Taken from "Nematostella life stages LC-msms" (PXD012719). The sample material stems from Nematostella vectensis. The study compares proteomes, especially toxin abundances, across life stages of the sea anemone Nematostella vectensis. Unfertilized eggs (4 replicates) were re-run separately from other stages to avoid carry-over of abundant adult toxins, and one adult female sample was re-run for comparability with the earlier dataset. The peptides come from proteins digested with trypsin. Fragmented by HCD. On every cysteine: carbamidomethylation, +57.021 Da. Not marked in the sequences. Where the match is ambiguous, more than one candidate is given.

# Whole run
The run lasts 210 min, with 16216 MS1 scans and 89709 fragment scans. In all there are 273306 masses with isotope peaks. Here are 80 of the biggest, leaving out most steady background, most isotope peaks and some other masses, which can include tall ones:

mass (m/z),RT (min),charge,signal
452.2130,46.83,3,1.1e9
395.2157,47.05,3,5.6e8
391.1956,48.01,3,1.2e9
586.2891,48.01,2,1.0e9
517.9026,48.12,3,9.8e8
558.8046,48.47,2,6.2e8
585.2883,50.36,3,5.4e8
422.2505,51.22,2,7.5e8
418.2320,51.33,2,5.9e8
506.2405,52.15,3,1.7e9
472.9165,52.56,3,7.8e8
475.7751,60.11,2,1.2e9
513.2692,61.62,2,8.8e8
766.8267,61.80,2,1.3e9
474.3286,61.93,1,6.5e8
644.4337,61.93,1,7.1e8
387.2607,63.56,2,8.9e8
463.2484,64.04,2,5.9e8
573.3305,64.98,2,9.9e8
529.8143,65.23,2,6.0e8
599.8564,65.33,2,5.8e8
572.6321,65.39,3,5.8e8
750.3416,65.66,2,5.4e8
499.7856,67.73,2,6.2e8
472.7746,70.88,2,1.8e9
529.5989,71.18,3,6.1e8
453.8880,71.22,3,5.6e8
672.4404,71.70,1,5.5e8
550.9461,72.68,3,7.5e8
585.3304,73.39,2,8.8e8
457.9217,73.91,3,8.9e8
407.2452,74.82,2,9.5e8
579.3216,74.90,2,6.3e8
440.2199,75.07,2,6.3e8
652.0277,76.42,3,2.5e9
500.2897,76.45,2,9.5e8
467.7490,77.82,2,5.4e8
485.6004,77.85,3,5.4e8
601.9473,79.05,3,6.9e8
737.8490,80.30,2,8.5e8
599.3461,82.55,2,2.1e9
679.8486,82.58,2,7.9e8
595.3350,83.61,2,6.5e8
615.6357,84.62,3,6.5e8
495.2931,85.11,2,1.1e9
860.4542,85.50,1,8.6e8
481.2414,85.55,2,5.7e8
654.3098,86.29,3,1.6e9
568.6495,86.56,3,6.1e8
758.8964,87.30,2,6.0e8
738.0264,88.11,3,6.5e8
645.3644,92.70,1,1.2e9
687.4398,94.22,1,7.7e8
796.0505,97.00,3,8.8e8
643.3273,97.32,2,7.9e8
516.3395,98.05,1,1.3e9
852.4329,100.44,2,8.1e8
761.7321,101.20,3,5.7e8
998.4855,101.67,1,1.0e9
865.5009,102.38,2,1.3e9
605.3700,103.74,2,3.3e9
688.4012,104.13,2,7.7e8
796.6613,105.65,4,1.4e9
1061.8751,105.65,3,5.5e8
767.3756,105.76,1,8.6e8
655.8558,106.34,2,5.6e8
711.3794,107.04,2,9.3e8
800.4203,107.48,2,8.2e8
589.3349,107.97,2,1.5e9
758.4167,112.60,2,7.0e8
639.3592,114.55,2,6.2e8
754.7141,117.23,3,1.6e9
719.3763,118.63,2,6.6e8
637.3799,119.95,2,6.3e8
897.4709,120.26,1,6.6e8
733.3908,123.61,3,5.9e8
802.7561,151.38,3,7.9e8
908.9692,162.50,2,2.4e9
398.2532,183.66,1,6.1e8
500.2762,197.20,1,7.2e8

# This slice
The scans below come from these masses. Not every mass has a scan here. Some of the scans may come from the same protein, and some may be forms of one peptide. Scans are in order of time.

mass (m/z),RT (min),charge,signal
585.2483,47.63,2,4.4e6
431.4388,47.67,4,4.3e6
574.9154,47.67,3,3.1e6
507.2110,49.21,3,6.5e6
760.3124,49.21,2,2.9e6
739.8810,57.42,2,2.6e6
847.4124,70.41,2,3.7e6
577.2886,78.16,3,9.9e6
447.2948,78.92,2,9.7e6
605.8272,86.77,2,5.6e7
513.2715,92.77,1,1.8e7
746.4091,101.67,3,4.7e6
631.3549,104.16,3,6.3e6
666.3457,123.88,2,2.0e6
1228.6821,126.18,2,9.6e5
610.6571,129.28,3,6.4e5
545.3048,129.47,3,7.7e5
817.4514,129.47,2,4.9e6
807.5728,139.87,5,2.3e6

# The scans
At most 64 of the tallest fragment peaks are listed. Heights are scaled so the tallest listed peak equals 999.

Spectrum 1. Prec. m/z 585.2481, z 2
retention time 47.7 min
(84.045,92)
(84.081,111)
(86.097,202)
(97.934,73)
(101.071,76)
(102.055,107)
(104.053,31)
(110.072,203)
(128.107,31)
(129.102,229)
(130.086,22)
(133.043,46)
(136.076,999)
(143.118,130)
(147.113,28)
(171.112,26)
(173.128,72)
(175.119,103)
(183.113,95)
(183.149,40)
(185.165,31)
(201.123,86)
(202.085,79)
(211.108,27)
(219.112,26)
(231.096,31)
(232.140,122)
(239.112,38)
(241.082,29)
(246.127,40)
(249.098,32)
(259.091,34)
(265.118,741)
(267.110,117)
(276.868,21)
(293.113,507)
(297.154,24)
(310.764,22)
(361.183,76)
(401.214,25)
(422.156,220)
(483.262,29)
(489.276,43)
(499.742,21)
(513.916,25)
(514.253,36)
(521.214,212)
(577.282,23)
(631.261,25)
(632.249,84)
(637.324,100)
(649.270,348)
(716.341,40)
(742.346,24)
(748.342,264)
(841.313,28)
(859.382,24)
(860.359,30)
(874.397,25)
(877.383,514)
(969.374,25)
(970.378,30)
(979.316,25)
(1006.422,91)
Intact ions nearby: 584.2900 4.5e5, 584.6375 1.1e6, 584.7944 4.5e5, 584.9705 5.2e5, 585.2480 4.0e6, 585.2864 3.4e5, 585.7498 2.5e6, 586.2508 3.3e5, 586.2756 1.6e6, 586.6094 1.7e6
Assignments:
175.119: y1+ +R
232.140: y2+ +G
361.183: y3+ +E
521.214: y4+ +C
649.270: y5+ +Q
748.342: y6+ +V
877.383: y7+ +E
1006.422: y8+ +E
293.113: b2+ +YE
422.156: b3+ +E
860.359: y7-NH3+
265.118: a2+
231.096: int(EE-CO)
241.082: int(EE-H2O)
259.091: int(EE)
84.045: imm. E-H2O
101.071: imm. Q
102.055: imm. E
133.043: imm. C(cam)
136.076: imm. Y
Match: YEEVQCEGR (confidence 99%)
Protein: Thyroglobulin type-1 domain-containing protein (NEMVEDRAFT_v1g107566, A7S7C0)

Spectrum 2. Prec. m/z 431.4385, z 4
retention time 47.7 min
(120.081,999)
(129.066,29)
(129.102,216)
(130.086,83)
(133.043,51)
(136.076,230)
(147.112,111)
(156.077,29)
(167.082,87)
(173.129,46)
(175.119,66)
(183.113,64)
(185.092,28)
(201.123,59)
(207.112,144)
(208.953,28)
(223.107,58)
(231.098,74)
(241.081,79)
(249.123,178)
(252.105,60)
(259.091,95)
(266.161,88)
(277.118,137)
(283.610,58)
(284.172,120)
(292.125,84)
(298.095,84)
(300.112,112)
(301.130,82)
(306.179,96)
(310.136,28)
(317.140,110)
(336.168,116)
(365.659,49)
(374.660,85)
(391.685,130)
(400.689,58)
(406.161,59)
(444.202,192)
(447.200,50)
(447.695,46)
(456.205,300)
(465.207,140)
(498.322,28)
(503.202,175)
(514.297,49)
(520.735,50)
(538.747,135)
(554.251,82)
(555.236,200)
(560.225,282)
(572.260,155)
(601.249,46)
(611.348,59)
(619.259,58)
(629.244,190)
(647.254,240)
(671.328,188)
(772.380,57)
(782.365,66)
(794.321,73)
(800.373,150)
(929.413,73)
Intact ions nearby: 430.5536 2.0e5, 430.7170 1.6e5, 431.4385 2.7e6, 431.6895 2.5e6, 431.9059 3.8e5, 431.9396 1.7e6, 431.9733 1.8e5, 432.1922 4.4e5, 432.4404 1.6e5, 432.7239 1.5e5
Assignments:
147.112: y1+ +K
284.172: y2+ +H
444.202: y3+ +C
572.260: y4+ +Q
671.328: y5+ +V
336.168: y5++
800.373: y6+ +E
400.689: y6++
929.413: y7+ +E
465.207: y7++
538.747: y8++ +F
317.140: b2+ +CR
503.202: b4+ +AD
252.105: b4++
560.225: b5+ +G
647.254: b6+ +S
794.321: b7+ +F
129.102: y1-H2O+
130.086: y1-NH3+
266.161: y2-H2O+
554.251: y4-H2O+
555.236: y4-NH3+
782.365: y6-H2O+
391.685: y6-H2O++
456.205: y7-H2O++
300.112: b2-NH3+
629.244: b6-H2O+
133.043: a1+
619.259: a6+
231.098: int(EE-CO)
241.081: int(EE-H2O)
249.123: int(FE-CO)
259.091: int(EE)
277.118: int(FE)
298.095: int(CH)
406.161: int(FEE)
120.081: imm. F
Match: CRADGSFEEVQCHK (confidence 99%)
Protein: Thyroglobulin type-1 domain-containing protein (NEMVEDRAFT_v1g107566, A7S7C0)

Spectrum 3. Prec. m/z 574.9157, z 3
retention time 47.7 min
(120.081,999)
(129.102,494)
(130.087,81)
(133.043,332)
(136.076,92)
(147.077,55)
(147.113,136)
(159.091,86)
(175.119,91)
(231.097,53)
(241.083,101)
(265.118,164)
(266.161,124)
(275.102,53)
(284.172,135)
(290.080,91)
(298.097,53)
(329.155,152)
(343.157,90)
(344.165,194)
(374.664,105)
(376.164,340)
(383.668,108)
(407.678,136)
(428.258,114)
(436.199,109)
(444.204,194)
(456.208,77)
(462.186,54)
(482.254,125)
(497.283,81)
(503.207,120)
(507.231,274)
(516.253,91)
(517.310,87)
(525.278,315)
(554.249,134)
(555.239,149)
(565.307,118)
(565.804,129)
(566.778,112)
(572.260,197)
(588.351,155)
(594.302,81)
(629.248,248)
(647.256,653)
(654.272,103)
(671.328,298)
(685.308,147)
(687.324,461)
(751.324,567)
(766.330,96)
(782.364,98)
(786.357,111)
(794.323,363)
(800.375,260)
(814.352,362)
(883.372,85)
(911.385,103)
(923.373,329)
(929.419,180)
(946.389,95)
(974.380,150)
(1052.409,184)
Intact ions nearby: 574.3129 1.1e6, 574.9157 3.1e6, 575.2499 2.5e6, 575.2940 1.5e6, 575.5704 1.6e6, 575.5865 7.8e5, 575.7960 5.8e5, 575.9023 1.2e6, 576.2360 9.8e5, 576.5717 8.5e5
The same neutral mass as scan 2, at another charge and at about the same time. Recurring here: scan 2's b7+, y1+, y2+, y3+, y4+, y5+, y6+ and y7+.
Assignments:
147.113: y1+ +K
284.172: y2+ +H
444.204: y3+ +C
572.260: y4+ +Q
671.328: y5+ +V
800.375: y6+ +E
929.419: y7+ +E
503.207: b4+
647.256: b6+ +GS
794.323: b7+ +F
923.373: b8+ +E
462.186: b8++
1052.409: b9+ +E
129.102: y1-H2O+
130.087: y1-NH3+
266.161: y2-H2O+
554.249: y4-H2O+
555.239: y4-NH3+
782.364: y6-H2O+
456.208: y7-H2O++
629.248: b6-H2O+
133.043: a1+
766.330: a7+
298.097: int(CH)
120.081: imm. F
Match: CRADGSFEEVQCHK (confidence 99%)
Protein: Thyroglobulin type-1 domain-containing protein (NEMVEDRAFT_v1g107566, A7S7C0)

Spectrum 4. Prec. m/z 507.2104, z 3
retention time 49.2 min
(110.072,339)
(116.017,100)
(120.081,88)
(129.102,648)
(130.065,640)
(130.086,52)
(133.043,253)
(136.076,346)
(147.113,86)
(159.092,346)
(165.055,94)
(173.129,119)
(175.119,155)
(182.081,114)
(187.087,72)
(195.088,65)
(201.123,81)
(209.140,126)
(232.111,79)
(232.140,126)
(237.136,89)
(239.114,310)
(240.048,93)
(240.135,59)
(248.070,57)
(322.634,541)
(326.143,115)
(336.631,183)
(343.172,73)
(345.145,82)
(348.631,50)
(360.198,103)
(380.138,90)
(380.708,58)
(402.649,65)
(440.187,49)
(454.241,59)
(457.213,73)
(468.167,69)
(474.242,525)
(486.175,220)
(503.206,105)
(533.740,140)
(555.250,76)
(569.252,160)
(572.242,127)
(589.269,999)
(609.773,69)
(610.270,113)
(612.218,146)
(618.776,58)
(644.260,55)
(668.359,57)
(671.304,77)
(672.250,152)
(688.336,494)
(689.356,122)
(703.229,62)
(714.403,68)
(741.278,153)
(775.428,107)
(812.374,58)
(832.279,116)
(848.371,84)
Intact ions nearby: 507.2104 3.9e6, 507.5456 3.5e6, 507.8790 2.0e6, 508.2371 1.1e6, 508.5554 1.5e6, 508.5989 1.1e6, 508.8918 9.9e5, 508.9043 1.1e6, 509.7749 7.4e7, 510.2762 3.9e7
Assignments:
175.119: y1+ +R
232.140: y2+ +G
360.198: y3+ +Q
474.242: y4+ +N
589.269: y5+ +D
688.336: y6+ +V
848.371: y7+ +C
239.114: b2+ +TH
326.143: b3+ +S
486.175: b4+ +C
672.250: b5+ +W
336.631: b5++
832.279: b6+ +C
343.172: y3-NH3+
457.213: y4-NH3+
572.242: y5-NH3+
671.304: y6-NH3+
468.167: b4-H2O+
644.260: a5+
248.070: int(SC)
110.072: imm. H
133.043: imm. C(cam)
159.092: imm. W
Match: THSCWCVDNQGR (confidence 99%)
Protein: Thyroglobulin type-1 domain-containing protein (NEMVEDRAFT_v1g107566, A7S7C0)

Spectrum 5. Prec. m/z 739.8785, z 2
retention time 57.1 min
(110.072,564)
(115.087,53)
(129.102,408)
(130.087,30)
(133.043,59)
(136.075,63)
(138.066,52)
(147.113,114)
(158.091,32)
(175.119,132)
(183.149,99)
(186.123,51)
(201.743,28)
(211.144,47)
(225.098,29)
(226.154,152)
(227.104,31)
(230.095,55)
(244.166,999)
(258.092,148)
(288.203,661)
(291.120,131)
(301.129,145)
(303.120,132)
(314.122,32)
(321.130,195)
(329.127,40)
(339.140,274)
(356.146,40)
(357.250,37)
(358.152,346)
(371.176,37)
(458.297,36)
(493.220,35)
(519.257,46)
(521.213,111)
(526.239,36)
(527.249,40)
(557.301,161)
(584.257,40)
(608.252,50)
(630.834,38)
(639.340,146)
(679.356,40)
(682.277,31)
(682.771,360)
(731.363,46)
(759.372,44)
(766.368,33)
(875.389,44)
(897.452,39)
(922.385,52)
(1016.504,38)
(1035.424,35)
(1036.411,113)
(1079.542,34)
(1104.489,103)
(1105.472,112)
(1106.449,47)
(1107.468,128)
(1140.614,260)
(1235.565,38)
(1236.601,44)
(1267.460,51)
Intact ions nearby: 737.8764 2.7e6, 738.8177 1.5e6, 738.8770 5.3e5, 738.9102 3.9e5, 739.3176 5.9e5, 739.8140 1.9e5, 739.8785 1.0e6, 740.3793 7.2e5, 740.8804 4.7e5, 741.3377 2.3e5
Assignments:
147.113: y1+ +K
244.166: y2+ +P
357.250: y3+ +L
458.297: y4+ +T
1140.614: y10+
639.340: y11++ +H
339.140: b3+ +NSH
922.385: b8+
129.102: y1-H2O+
130.087: y1-NH3+
226.154: y2-H2O+
321.130: b3-H2O+
1104.489: b10-H2O+
1105.472: b10-NH3+
731.363: prec-NH3++
356.146: int(PEE)
584.257: int(PEEVE)
110.072: imm. H
Match: NSHPEEVEVTLPK (confidence 99%)
Protein: Serpin domain-containing protein (NEMVEDRAFT_v1g186693, A7S7S1)

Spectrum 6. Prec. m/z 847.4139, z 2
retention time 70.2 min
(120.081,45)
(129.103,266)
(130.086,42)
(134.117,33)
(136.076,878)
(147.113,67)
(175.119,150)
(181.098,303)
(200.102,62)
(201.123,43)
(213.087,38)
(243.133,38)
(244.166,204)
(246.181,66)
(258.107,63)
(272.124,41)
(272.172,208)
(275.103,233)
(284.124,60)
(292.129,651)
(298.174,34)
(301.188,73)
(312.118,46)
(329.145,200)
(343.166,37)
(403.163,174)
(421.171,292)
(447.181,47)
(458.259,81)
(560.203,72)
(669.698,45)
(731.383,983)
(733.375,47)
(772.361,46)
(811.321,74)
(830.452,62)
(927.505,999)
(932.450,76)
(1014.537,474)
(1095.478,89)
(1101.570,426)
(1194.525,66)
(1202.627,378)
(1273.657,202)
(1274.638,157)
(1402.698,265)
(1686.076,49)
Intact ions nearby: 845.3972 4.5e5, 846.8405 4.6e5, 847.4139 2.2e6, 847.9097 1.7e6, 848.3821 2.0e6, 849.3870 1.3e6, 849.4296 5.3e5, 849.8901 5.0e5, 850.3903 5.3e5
Assignments:
175.119: y1+ +R
272.172: y2+ +P
731.383: y7+
830.452: y8+ +V
927.505: y9+ +P
1014.537: y10+ +S
1101.570: y11+ +S
1202.627: y12+ +T
1273.657: y13+ +A
1402.698: y14+ +E
292.129: b2+ +YQ
421.171: b3+ +E
275.103: b2-NH3+
403.163: b3-H2O+
258.107: int(QE)
272.124: int(SSP)
329.145: int(QEA)
120.081: imm. F
136.076: imm. Y
Match: YQEATSSPVPGSFAPR (confidence 99%)
Protein: Thyroglobulin type-1 domain-containing protein (NEMVEDRAFT_v1g107566, A7S7C0)

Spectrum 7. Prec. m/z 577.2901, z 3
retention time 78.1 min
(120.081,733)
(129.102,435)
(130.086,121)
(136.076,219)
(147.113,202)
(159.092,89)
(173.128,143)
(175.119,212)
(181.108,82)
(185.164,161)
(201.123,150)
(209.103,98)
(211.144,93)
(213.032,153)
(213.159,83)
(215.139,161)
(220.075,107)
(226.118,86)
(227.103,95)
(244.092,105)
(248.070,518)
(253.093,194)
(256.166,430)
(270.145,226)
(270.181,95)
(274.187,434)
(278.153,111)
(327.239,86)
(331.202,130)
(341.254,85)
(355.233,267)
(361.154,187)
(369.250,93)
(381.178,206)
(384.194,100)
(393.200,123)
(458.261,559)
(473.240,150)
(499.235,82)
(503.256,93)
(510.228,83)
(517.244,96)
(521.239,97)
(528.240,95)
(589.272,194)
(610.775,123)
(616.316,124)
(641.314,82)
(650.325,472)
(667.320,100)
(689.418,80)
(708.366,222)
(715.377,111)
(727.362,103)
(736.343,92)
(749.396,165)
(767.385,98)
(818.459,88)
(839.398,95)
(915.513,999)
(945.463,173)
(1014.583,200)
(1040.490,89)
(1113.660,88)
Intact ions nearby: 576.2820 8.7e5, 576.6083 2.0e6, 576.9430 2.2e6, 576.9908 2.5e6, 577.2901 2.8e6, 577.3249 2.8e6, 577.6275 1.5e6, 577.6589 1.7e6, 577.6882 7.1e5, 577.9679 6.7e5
Assignments:
147.113: y1+ +K
278.153: y2+ +M
521.239: y4+ +NE
945.463: y8+
473.240: y8++
253.093: b2+ +HD
510.228: b5+ +LSG
393.200: b7++ +KF
499.235: b9++ +PD
129.102: y1-H2O+
130.086: y1-NH3+
715.377: y6-H2O+
767.385: b7-H2O+
384.194: b7-H2O++
120.081: imm. F
Match: HDLSGKFPDIVNEMK (confidence 99%)
Protein: Sulfatase N-terminal domain-containing protein (NEMVEDRAFT_v1g174400, A7SUA5)

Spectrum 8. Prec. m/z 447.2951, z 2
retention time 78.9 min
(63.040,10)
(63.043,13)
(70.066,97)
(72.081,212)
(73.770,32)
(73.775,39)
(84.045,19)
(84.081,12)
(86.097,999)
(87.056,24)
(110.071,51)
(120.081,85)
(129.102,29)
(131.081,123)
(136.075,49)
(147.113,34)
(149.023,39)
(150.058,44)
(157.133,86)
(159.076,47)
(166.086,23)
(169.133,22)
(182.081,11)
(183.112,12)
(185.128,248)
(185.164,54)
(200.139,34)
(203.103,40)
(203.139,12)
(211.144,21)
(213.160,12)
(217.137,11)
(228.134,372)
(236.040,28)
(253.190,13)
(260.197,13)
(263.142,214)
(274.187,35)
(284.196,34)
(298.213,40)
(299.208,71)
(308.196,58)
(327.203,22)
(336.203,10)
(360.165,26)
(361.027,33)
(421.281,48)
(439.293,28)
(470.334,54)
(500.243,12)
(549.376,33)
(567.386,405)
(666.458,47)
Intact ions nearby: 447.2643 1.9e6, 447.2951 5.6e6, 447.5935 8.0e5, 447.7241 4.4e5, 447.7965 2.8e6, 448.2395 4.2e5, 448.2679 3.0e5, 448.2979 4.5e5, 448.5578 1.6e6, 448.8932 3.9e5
Assignments:
147.113: y1+ +K
260.197: y2+ +I
470.334: y4+ +PI
567.386: y5+ +P
284.196: y5++
666.458: y6+ +V
228.134: b3+ +GGL
327.203: b4+ +V
129.102: y1-H2O+
87.056: a2+
200.139: a3+
299.208: a4+
185.164: int(LV-CO)
211.144: int(PI)
213.160: int(LV)
308.196: int(PPI)
421.281: int(PPII)
70.066: imm. P
72.081: imm. V
84.081: imm. K-NH3
86.097: imm. L/I
Match: GGLVPPIIK (confidence 99%)
Protein: Sulfatase N-terminal domain-containing protein (NEMVEDRAFT_v1g174400, A7SUA5)

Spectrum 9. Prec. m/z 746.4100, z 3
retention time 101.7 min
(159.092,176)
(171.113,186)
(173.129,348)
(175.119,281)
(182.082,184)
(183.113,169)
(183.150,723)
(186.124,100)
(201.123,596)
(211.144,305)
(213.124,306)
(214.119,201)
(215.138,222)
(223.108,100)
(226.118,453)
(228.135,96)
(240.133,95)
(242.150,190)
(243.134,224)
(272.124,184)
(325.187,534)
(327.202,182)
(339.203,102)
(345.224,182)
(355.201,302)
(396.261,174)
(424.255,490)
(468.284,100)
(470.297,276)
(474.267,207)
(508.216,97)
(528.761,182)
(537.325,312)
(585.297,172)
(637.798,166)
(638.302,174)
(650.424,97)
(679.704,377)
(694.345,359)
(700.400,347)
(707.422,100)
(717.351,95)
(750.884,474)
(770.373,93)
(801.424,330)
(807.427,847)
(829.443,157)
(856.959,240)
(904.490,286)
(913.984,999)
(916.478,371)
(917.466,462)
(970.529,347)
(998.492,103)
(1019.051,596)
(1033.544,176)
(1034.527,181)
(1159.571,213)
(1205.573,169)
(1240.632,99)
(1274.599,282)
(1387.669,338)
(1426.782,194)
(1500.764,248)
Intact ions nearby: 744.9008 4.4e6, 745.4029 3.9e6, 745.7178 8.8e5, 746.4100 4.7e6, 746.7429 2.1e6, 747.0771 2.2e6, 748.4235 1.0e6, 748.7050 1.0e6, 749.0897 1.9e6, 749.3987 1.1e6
Assignments:
175.119: y1+ +R
345.224: y3+ +VA
474.267: y4+ +E
801.424: y7+ +NNV
1159.571: y10+ +DDK
1274.599: y11+ +D
637.798: y11++
1387.669: y12+ +L
694.345: y12++
1500.764: y13+ +L
750.884: y13++
807.427: y14++ +I
856.959: y15++ +V
913.984: y16++ +N
970.529: y17++ +I
1019.051: y18++ +P
679.704: y18+++
201.123: b2+ +IS
183.113: b2-H2O+
173.129: a2+
171.113: int(VA)
183.150: int(PI-CO)
186.124: int(NV-CO)
211.144: int(PI)
214.119: int(NV)
228.135: int(IN)
325.187: int(PIN)
327.202: int(INV)
424.255: int(PINV)
650.424: int(PINVIL)
638.302: y11++ isotope
Match: ISPINVILLDDDKNNVEVAR (confidence 99%)
Protein: Magnesium-dependent phosphatase 1 (NEMVEDRAFT_v1g241143, A7RWB8)

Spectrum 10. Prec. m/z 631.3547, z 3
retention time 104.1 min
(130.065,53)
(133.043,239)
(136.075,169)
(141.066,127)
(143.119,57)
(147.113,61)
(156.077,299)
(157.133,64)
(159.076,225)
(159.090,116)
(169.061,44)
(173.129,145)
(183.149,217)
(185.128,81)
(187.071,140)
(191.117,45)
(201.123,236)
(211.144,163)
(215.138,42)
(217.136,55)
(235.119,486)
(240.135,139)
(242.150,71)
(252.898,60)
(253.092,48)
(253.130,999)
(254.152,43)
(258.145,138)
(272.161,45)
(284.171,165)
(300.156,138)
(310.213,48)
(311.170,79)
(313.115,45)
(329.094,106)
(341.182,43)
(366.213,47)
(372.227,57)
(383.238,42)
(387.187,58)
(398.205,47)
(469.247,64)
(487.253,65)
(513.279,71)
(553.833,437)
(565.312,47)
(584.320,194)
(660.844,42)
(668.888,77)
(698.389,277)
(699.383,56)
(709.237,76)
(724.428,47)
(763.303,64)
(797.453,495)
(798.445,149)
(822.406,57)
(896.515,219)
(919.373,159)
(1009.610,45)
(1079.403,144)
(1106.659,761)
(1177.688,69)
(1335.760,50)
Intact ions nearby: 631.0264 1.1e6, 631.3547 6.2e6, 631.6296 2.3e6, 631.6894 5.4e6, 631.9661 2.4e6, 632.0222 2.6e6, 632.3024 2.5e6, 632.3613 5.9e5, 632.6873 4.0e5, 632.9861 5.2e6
Assignments:
147.113: y1+ +K
284.171: y2+ +H
383.238: y3+ +V
698.389: y6+ +SEV
797.453: y7+ +V
896.515: y8+ +V
1009.610: y9+ +L
1106.659: y10+ +P
553.833: y10++
1177.688: y11+ +A
1335.760: y13+ +SA
187.071: b2+ +AD
300.156: b3+ +L
387.187: b4+ +S
366.213: y3-NH3+
341.182: y6-NH3++
169.061: b2-H2O+
159.076: a2+
272.161: a3+
240.135: int(AAP)
258.145: int(LSG)
310.213: int(PLV)
Match: ADLSGISAAPLVVSEVVHK (confidence 99%)
Protein: Serpin domain-containing protein (NEMVEDRAFT_v1g186693, A7S7S1)

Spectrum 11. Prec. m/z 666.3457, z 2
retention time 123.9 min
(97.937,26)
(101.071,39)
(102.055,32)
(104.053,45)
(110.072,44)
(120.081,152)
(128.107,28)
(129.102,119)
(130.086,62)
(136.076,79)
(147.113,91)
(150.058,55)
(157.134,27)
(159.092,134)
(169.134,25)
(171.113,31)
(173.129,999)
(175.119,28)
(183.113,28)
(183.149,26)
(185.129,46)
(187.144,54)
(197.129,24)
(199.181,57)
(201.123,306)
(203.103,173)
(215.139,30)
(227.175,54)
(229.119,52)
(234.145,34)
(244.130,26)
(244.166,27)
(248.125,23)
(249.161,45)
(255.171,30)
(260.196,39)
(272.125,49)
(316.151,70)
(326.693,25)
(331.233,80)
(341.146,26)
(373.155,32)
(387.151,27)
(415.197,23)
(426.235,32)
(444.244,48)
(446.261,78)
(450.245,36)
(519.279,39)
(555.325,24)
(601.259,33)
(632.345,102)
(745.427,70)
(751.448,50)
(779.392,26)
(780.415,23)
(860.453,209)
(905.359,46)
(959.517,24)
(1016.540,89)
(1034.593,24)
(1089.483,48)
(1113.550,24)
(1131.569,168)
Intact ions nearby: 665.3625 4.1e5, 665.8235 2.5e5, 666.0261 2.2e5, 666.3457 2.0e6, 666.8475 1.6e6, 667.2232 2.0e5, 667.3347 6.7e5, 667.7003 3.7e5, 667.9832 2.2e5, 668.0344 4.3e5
Assignments:
147.113: y1+ +K
260.196: y2+ +L
331.233: y3+ +A
446.261: y4+ +D
632.345: y5+ +W
745.427: y6+ +L
860.453: y7+ +D
959.517: y8+ +V
1016.540: y9+ +G
1131.569: y10+ +D
201.123: b2+ +SL
316.151: b3+ +D
129.102: y1-H2O+
130.086: y1-NH3+
1113.550: y10-H2O+
183.113: b2-H2O+
173.129: a2+
157.134: int(AL-CO)
185.129: int(AL)
229.119: int(LD)
272.125: int(DGV)
387.151: int(DGVD)
415.197: int(DLW)
159.092: imm. W
Match: SLDGVDLWDALK (confidence 99%)
Protein: Sulfatase N-terminal domain-containing protein (NEMVEDRAFT_v1g174400, A7SUA5)

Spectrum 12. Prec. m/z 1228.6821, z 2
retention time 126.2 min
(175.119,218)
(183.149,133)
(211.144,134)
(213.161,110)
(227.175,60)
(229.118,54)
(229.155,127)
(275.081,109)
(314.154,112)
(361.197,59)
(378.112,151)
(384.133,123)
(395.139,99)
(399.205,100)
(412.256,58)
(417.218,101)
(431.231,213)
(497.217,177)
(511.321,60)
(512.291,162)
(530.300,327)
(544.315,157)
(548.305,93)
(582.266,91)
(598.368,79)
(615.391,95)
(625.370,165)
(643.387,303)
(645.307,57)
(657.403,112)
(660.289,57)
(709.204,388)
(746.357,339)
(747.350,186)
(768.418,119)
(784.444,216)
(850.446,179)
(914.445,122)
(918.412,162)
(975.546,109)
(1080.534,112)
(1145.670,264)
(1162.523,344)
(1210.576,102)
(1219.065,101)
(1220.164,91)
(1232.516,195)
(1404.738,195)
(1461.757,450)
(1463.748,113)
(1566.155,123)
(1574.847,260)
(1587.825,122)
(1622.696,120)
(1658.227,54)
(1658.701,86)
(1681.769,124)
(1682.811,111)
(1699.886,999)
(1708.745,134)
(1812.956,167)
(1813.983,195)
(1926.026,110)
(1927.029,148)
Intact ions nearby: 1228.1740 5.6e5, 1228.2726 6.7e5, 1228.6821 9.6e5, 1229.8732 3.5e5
Assignments:
548.305: y5+
975.546: y9+
1699.886: y16+
850.446: y16++
1812.956: y17+ +L
431.231: b4+
530.300: b5+ +V
643.387: b6+ +L
314.154: b3-H2O+
512.291: b5-H2O+
625.370: b6-H2O+
615.391: a6+
417.218: int(SMVV)
Match: LSMVVLLPNEVDGLGKLESSLNK picked at isotope +1 (confidence 90%)
Protein: Serpin domain-containing protein (NEMVEDRAFT_v1g186693, A7S7S1)

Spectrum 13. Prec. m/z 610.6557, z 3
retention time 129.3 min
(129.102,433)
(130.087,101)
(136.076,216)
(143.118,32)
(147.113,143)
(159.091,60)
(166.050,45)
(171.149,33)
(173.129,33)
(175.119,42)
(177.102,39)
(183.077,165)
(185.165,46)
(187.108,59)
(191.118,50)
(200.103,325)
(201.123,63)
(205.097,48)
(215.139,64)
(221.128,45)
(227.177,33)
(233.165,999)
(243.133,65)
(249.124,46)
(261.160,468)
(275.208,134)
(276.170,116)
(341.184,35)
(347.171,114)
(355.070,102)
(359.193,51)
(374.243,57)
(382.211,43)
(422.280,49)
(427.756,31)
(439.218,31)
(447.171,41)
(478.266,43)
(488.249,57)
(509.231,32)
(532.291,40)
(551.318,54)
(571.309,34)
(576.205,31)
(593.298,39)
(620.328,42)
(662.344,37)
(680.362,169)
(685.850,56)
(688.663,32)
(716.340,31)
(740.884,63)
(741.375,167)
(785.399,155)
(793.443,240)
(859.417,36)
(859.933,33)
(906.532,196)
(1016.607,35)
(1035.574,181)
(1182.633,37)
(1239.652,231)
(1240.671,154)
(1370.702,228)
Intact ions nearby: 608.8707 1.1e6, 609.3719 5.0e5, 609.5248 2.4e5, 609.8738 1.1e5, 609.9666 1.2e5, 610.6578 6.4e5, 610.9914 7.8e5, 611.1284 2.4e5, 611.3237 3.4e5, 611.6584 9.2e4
Assignments:
147.113: y1+ +K
275.208: y2+ +K
422.280: y3+ +F
551.318: y4+ +E
680.362: y5+ +E
793.443: y6+ +L
906.532: y7+ +I
1035.574: y8+ +E
1182.633: y9+ +F
1239.652: y10+ +G
620.328: y10++
1370.702: y11+ +M
685.850: y11++
785.399: y13++ +AQ
261.160: b2+ +LF
129.102: y1-H2O+
130.087: y1-NH3+
662.344: y5-H2O+
740.884: y12-H2O++
741.375: y12-NH3++
233.165: a2+
177.102: int(GF-CO)
200.103: int(AQ)
205.097: int(GF)
215.139: int(EI-CO)
227.177: int(IL)
243.133: int(EI)
276.170: int(FK)
347.171: int(FAQ)
Match: LFAQMGFEILEEFKK (confidence 99%)
Protein: Serpin domain-containing protein (NEMVEDRAFT_v1g186693, A7S7S1)

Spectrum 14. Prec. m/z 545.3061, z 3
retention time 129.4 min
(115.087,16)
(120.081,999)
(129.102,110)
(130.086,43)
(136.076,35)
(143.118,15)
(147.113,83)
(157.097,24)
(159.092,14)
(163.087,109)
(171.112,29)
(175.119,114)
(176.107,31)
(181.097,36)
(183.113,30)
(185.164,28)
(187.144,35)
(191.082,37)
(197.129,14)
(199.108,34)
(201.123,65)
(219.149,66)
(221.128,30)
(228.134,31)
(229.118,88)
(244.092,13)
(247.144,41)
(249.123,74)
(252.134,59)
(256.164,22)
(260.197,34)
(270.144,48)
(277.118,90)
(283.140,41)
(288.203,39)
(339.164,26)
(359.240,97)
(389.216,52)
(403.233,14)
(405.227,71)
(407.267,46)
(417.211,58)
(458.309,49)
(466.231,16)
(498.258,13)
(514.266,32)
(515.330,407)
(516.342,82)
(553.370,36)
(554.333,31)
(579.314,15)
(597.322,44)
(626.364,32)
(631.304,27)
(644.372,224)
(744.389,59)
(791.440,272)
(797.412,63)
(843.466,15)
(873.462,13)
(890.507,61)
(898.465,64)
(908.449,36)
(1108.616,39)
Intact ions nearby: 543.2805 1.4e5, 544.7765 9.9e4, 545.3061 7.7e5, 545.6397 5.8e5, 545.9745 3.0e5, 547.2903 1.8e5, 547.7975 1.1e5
Assignments:
175.119: y1+ +R
288.203: y2+ +L
359.240: y3+ +A
458.309: y4+ +V
515.330: y5+ +G
644.372: y6+ +E
791.440: y7+ +F
890.507: y8+ +V
1108.616: y10+ +AF
229.118: b2+ +ID
597.322: b6+
744.389: b7+ +F
843.466: b8+ +V
626.364: y6-H2O+
579.314: b6-H2O+
201.123: a2+
129.102: int(GV-CO)
143.118: int(VA-CO)
157.097: int(GV)
171.112: int(VA)
181.097: int(PT-H2O)
197.129: int(VP)
199.108: int(PT)
219.149: int(FV-CO)
228.134: int(GVA)
247.144: int(FV)
249.123: int(FE-CO)
252.134: int(PTA-H2O)
270.144: int(PTA)
277.118: int(FE)
417.211: int(PTAF)
120.081: imm. F
Match: IDVPTAFVFEGVALR (confidence 99%)
Protein: Sulfatase N-terminal domain-containing protein (NEMVEDRAFT_v1g174400, A7SUA5)

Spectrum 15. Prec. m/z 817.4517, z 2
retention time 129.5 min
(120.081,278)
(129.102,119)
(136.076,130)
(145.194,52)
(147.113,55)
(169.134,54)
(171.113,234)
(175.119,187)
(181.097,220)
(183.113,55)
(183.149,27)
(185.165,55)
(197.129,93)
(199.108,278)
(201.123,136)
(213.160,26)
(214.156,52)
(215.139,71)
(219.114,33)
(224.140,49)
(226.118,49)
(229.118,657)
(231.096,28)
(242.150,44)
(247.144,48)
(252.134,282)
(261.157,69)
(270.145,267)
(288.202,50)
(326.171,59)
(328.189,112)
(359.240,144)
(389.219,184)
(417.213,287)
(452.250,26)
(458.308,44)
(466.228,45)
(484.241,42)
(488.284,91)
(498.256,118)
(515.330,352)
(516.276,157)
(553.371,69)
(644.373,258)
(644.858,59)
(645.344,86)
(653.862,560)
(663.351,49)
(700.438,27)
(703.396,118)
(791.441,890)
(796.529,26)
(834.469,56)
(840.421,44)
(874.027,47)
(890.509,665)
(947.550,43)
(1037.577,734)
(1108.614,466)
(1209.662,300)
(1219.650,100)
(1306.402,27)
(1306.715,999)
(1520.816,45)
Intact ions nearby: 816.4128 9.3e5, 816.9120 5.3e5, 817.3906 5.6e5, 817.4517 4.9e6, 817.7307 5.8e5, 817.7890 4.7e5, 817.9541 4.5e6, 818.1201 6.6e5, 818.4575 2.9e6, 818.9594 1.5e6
The same neutral mass as scan 14, at another charge and at about the same time. Shared peaks include scan 14's y2+, y3+, y4+, y5+, y6+, y7+, y8+ and y10+.
Assignments:
175.119: y1+ +R
288.202: y2+ +L
359.240: y3+ +A
458.308: y4+ +V
515.330: y5+ +G
644.373: y6+ +E
791.441: y7+ +F
890.509: y8+ +V
1037.577: y9+ +F
1108.614: y10+ +A
1209.662: y11+ +T
1306.715: y12+ +P
653.862: y12++
703.396: y13++ +V
1520.816: y14+ +D
229.118: b2+ +ID
328.189: b3+ +V
644.858: y12-H2O++
645.344: y12-NH3++
201.123: a2+
169.134: int(VP-CO)
171.113: int(VA)
181.097: int(PT-H2O)
197.129: int(VP)
199.108: int(PT)
219.114: int(AF)
247.144: int(FV)
252.134: int(PTA-H2O)
270.145: int(PTA)
417.213: int(PTAF)
663.351: int(PTAFVF)
120.081: imm. F
Match: IDVPTAFVFEGVALR (confidence 99%)
Protein: Sulfatase N-terminal domain-containing protein (NEMVEDRAFT_v1g174400, A7SUA5)

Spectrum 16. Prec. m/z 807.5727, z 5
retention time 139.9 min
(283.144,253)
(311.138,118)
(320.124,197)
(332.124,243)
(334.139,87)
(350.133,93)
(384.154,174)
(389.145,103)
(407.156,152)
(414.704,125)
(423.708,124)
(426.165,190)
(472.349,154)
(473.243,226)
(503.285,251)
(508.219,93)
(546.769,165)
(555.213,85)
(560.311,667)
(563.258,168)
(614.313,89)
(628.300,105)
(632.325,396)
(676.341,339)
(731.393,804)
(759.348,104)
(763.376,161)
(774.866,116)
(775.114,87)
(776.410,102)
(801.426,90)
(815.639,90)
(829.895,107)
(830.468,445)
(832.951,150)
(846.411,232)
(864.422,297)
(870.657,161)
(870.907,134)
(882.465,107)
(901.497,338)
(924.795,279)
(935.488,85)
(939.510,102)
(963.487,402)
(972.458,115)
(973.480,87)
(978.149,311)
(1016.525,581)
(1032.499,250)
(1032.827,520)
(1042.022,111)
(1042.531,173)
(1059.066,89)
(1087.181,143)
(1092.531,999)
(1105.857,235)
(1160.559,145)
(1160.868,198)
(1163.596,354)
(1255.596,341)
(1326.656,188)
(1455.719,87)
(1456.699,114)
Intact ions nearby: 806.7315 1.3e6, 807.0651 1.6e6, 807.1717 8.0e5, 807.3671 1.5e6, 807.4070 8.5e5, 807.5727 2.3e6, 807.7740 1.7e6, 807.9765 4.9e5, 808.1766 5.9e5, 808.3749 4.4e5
Assignments:
472.349: y4+
560.311: y9++
776.410: y13++
832.951: y14++ +L
939.510: y16++ +NV
924.795: y24+++
1032.499: y26+++ +YC
1105.857: y28+++ +GY
320.124: b3+ +GFD
407.156: b4+ +S
389.145: b4-H2O+
1032.827: y26+++ isotope
Match: GFDSFYGYYCGAEDHFTHNVLGFLDFRDNDLIVK picked at isotope +2 (confidence 85%); or something unlisted (confidence 15%)
Protein: Sulfatase N-terminal domain-containing protein (NEMVEDRAFT_v1g174400, A7SUA5)

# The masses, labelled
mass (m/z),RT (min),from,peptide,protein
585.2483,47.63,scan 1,YEEVQCEGR,Thyroglobulin type-1 domain-containing protein (A7S7C0)
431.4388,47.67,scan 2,CRADGSFEEVQCHK,Thyroglobulin type-1 domain-containing protein (A7S7C0)
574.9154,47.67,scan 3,CRADGSFEEVQCHK,Thyroglobulin type-1 domain-containing protein (A7S7C0)
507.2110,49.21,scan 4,THSCWCVDNQGR,Thyroglobulin type-1 domain-containing protein (A7S7C0)
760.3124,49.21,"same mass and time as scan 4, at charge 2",THSCWCVDNQGR,Thyroglobulin type-1 domain-containing protein (A7S7C0)
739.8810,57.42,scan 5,NSHPEEVEVTLPK,Serpin domain-containing protein (A7S7S1)
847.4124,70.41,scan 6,YQEATSSPVPGSFAPR,Thyroglobulin type-1 domain-containing protein (A7S7C0)
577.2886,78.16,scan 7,HDLSGKFPDIVNEMK,Sulfatase N-terminal domain-containing protein (A7SUA5)
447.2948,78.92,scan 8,GGLVPPIIK,Sulfatase N-terminal domain-containing protein (A7SUA5)
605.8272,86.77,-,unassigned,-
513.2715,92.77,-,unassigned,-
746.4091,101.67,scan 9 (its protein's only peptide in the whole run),ISPINVILLDDDKNNVEVAR,Magnesium-dependent phosphatase 1 (A7RWB8) (rests on one peptide)
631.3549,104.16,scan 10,ADLSGISAAPLVVSEVVHK,Serpin domain-containing protein (A7S7S1)
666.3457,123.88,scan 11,SLDGVDLWDALK,Sulfatase N-terminal domain-containing protein (A7SUA5)
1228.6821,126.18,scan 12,LSMVVLLPNEVDGLGKLESSLNK picked at isotope +1,Serpin domain-containing protein (A7S7S1)
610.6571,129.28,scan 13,LFAQMGFEILEEFKK,Serpin domain-containing protein (A7S7S1)
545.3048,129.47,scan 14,IDVPTAFVFEGVALR,Sulfatase N-terminal domain-containing protein (A7SUA5)
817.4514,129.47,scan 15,IDVPTAFVFEGVALR,Sulfatase N-terminal domain-containing protein (A7SUA5)
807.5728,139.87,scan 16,GFDSFYGYYCGAEDHFTHNVLGFLDFRDNDLIVK picked at isotope +2,Sulfatase N-terminal domain-containing protein (A7SUA5)

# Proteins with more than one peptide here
- Scans 1, 2, 3, 4 and 6: 4 peptides of Thyroglobulin type-1 domain-containing protein (NEMVEDRAFT_v1g107566, A7S7C0). These scans cover residues 31-51 and 78-107 of its 207 residues.
- Scans 5, 10, 12 and 13: 4 peptides of Serpin domain-containing protein (NEMVEDRAFT_v1g186693, A7S7S1). These scans cover residues 93-107, 227-249, 261-273 and 300-318 of its 380 residues.
- Scans 7, 8, 11, 14, 15 and 16: 5 peptides of Sulfatase N-terminal domain-containing protein (NEMVEDRAFT_v1g174400, A7SUA5). These scans cover residues 141-174, 338-349, 367-381, 437-451 and 459-467 of its 488 residues.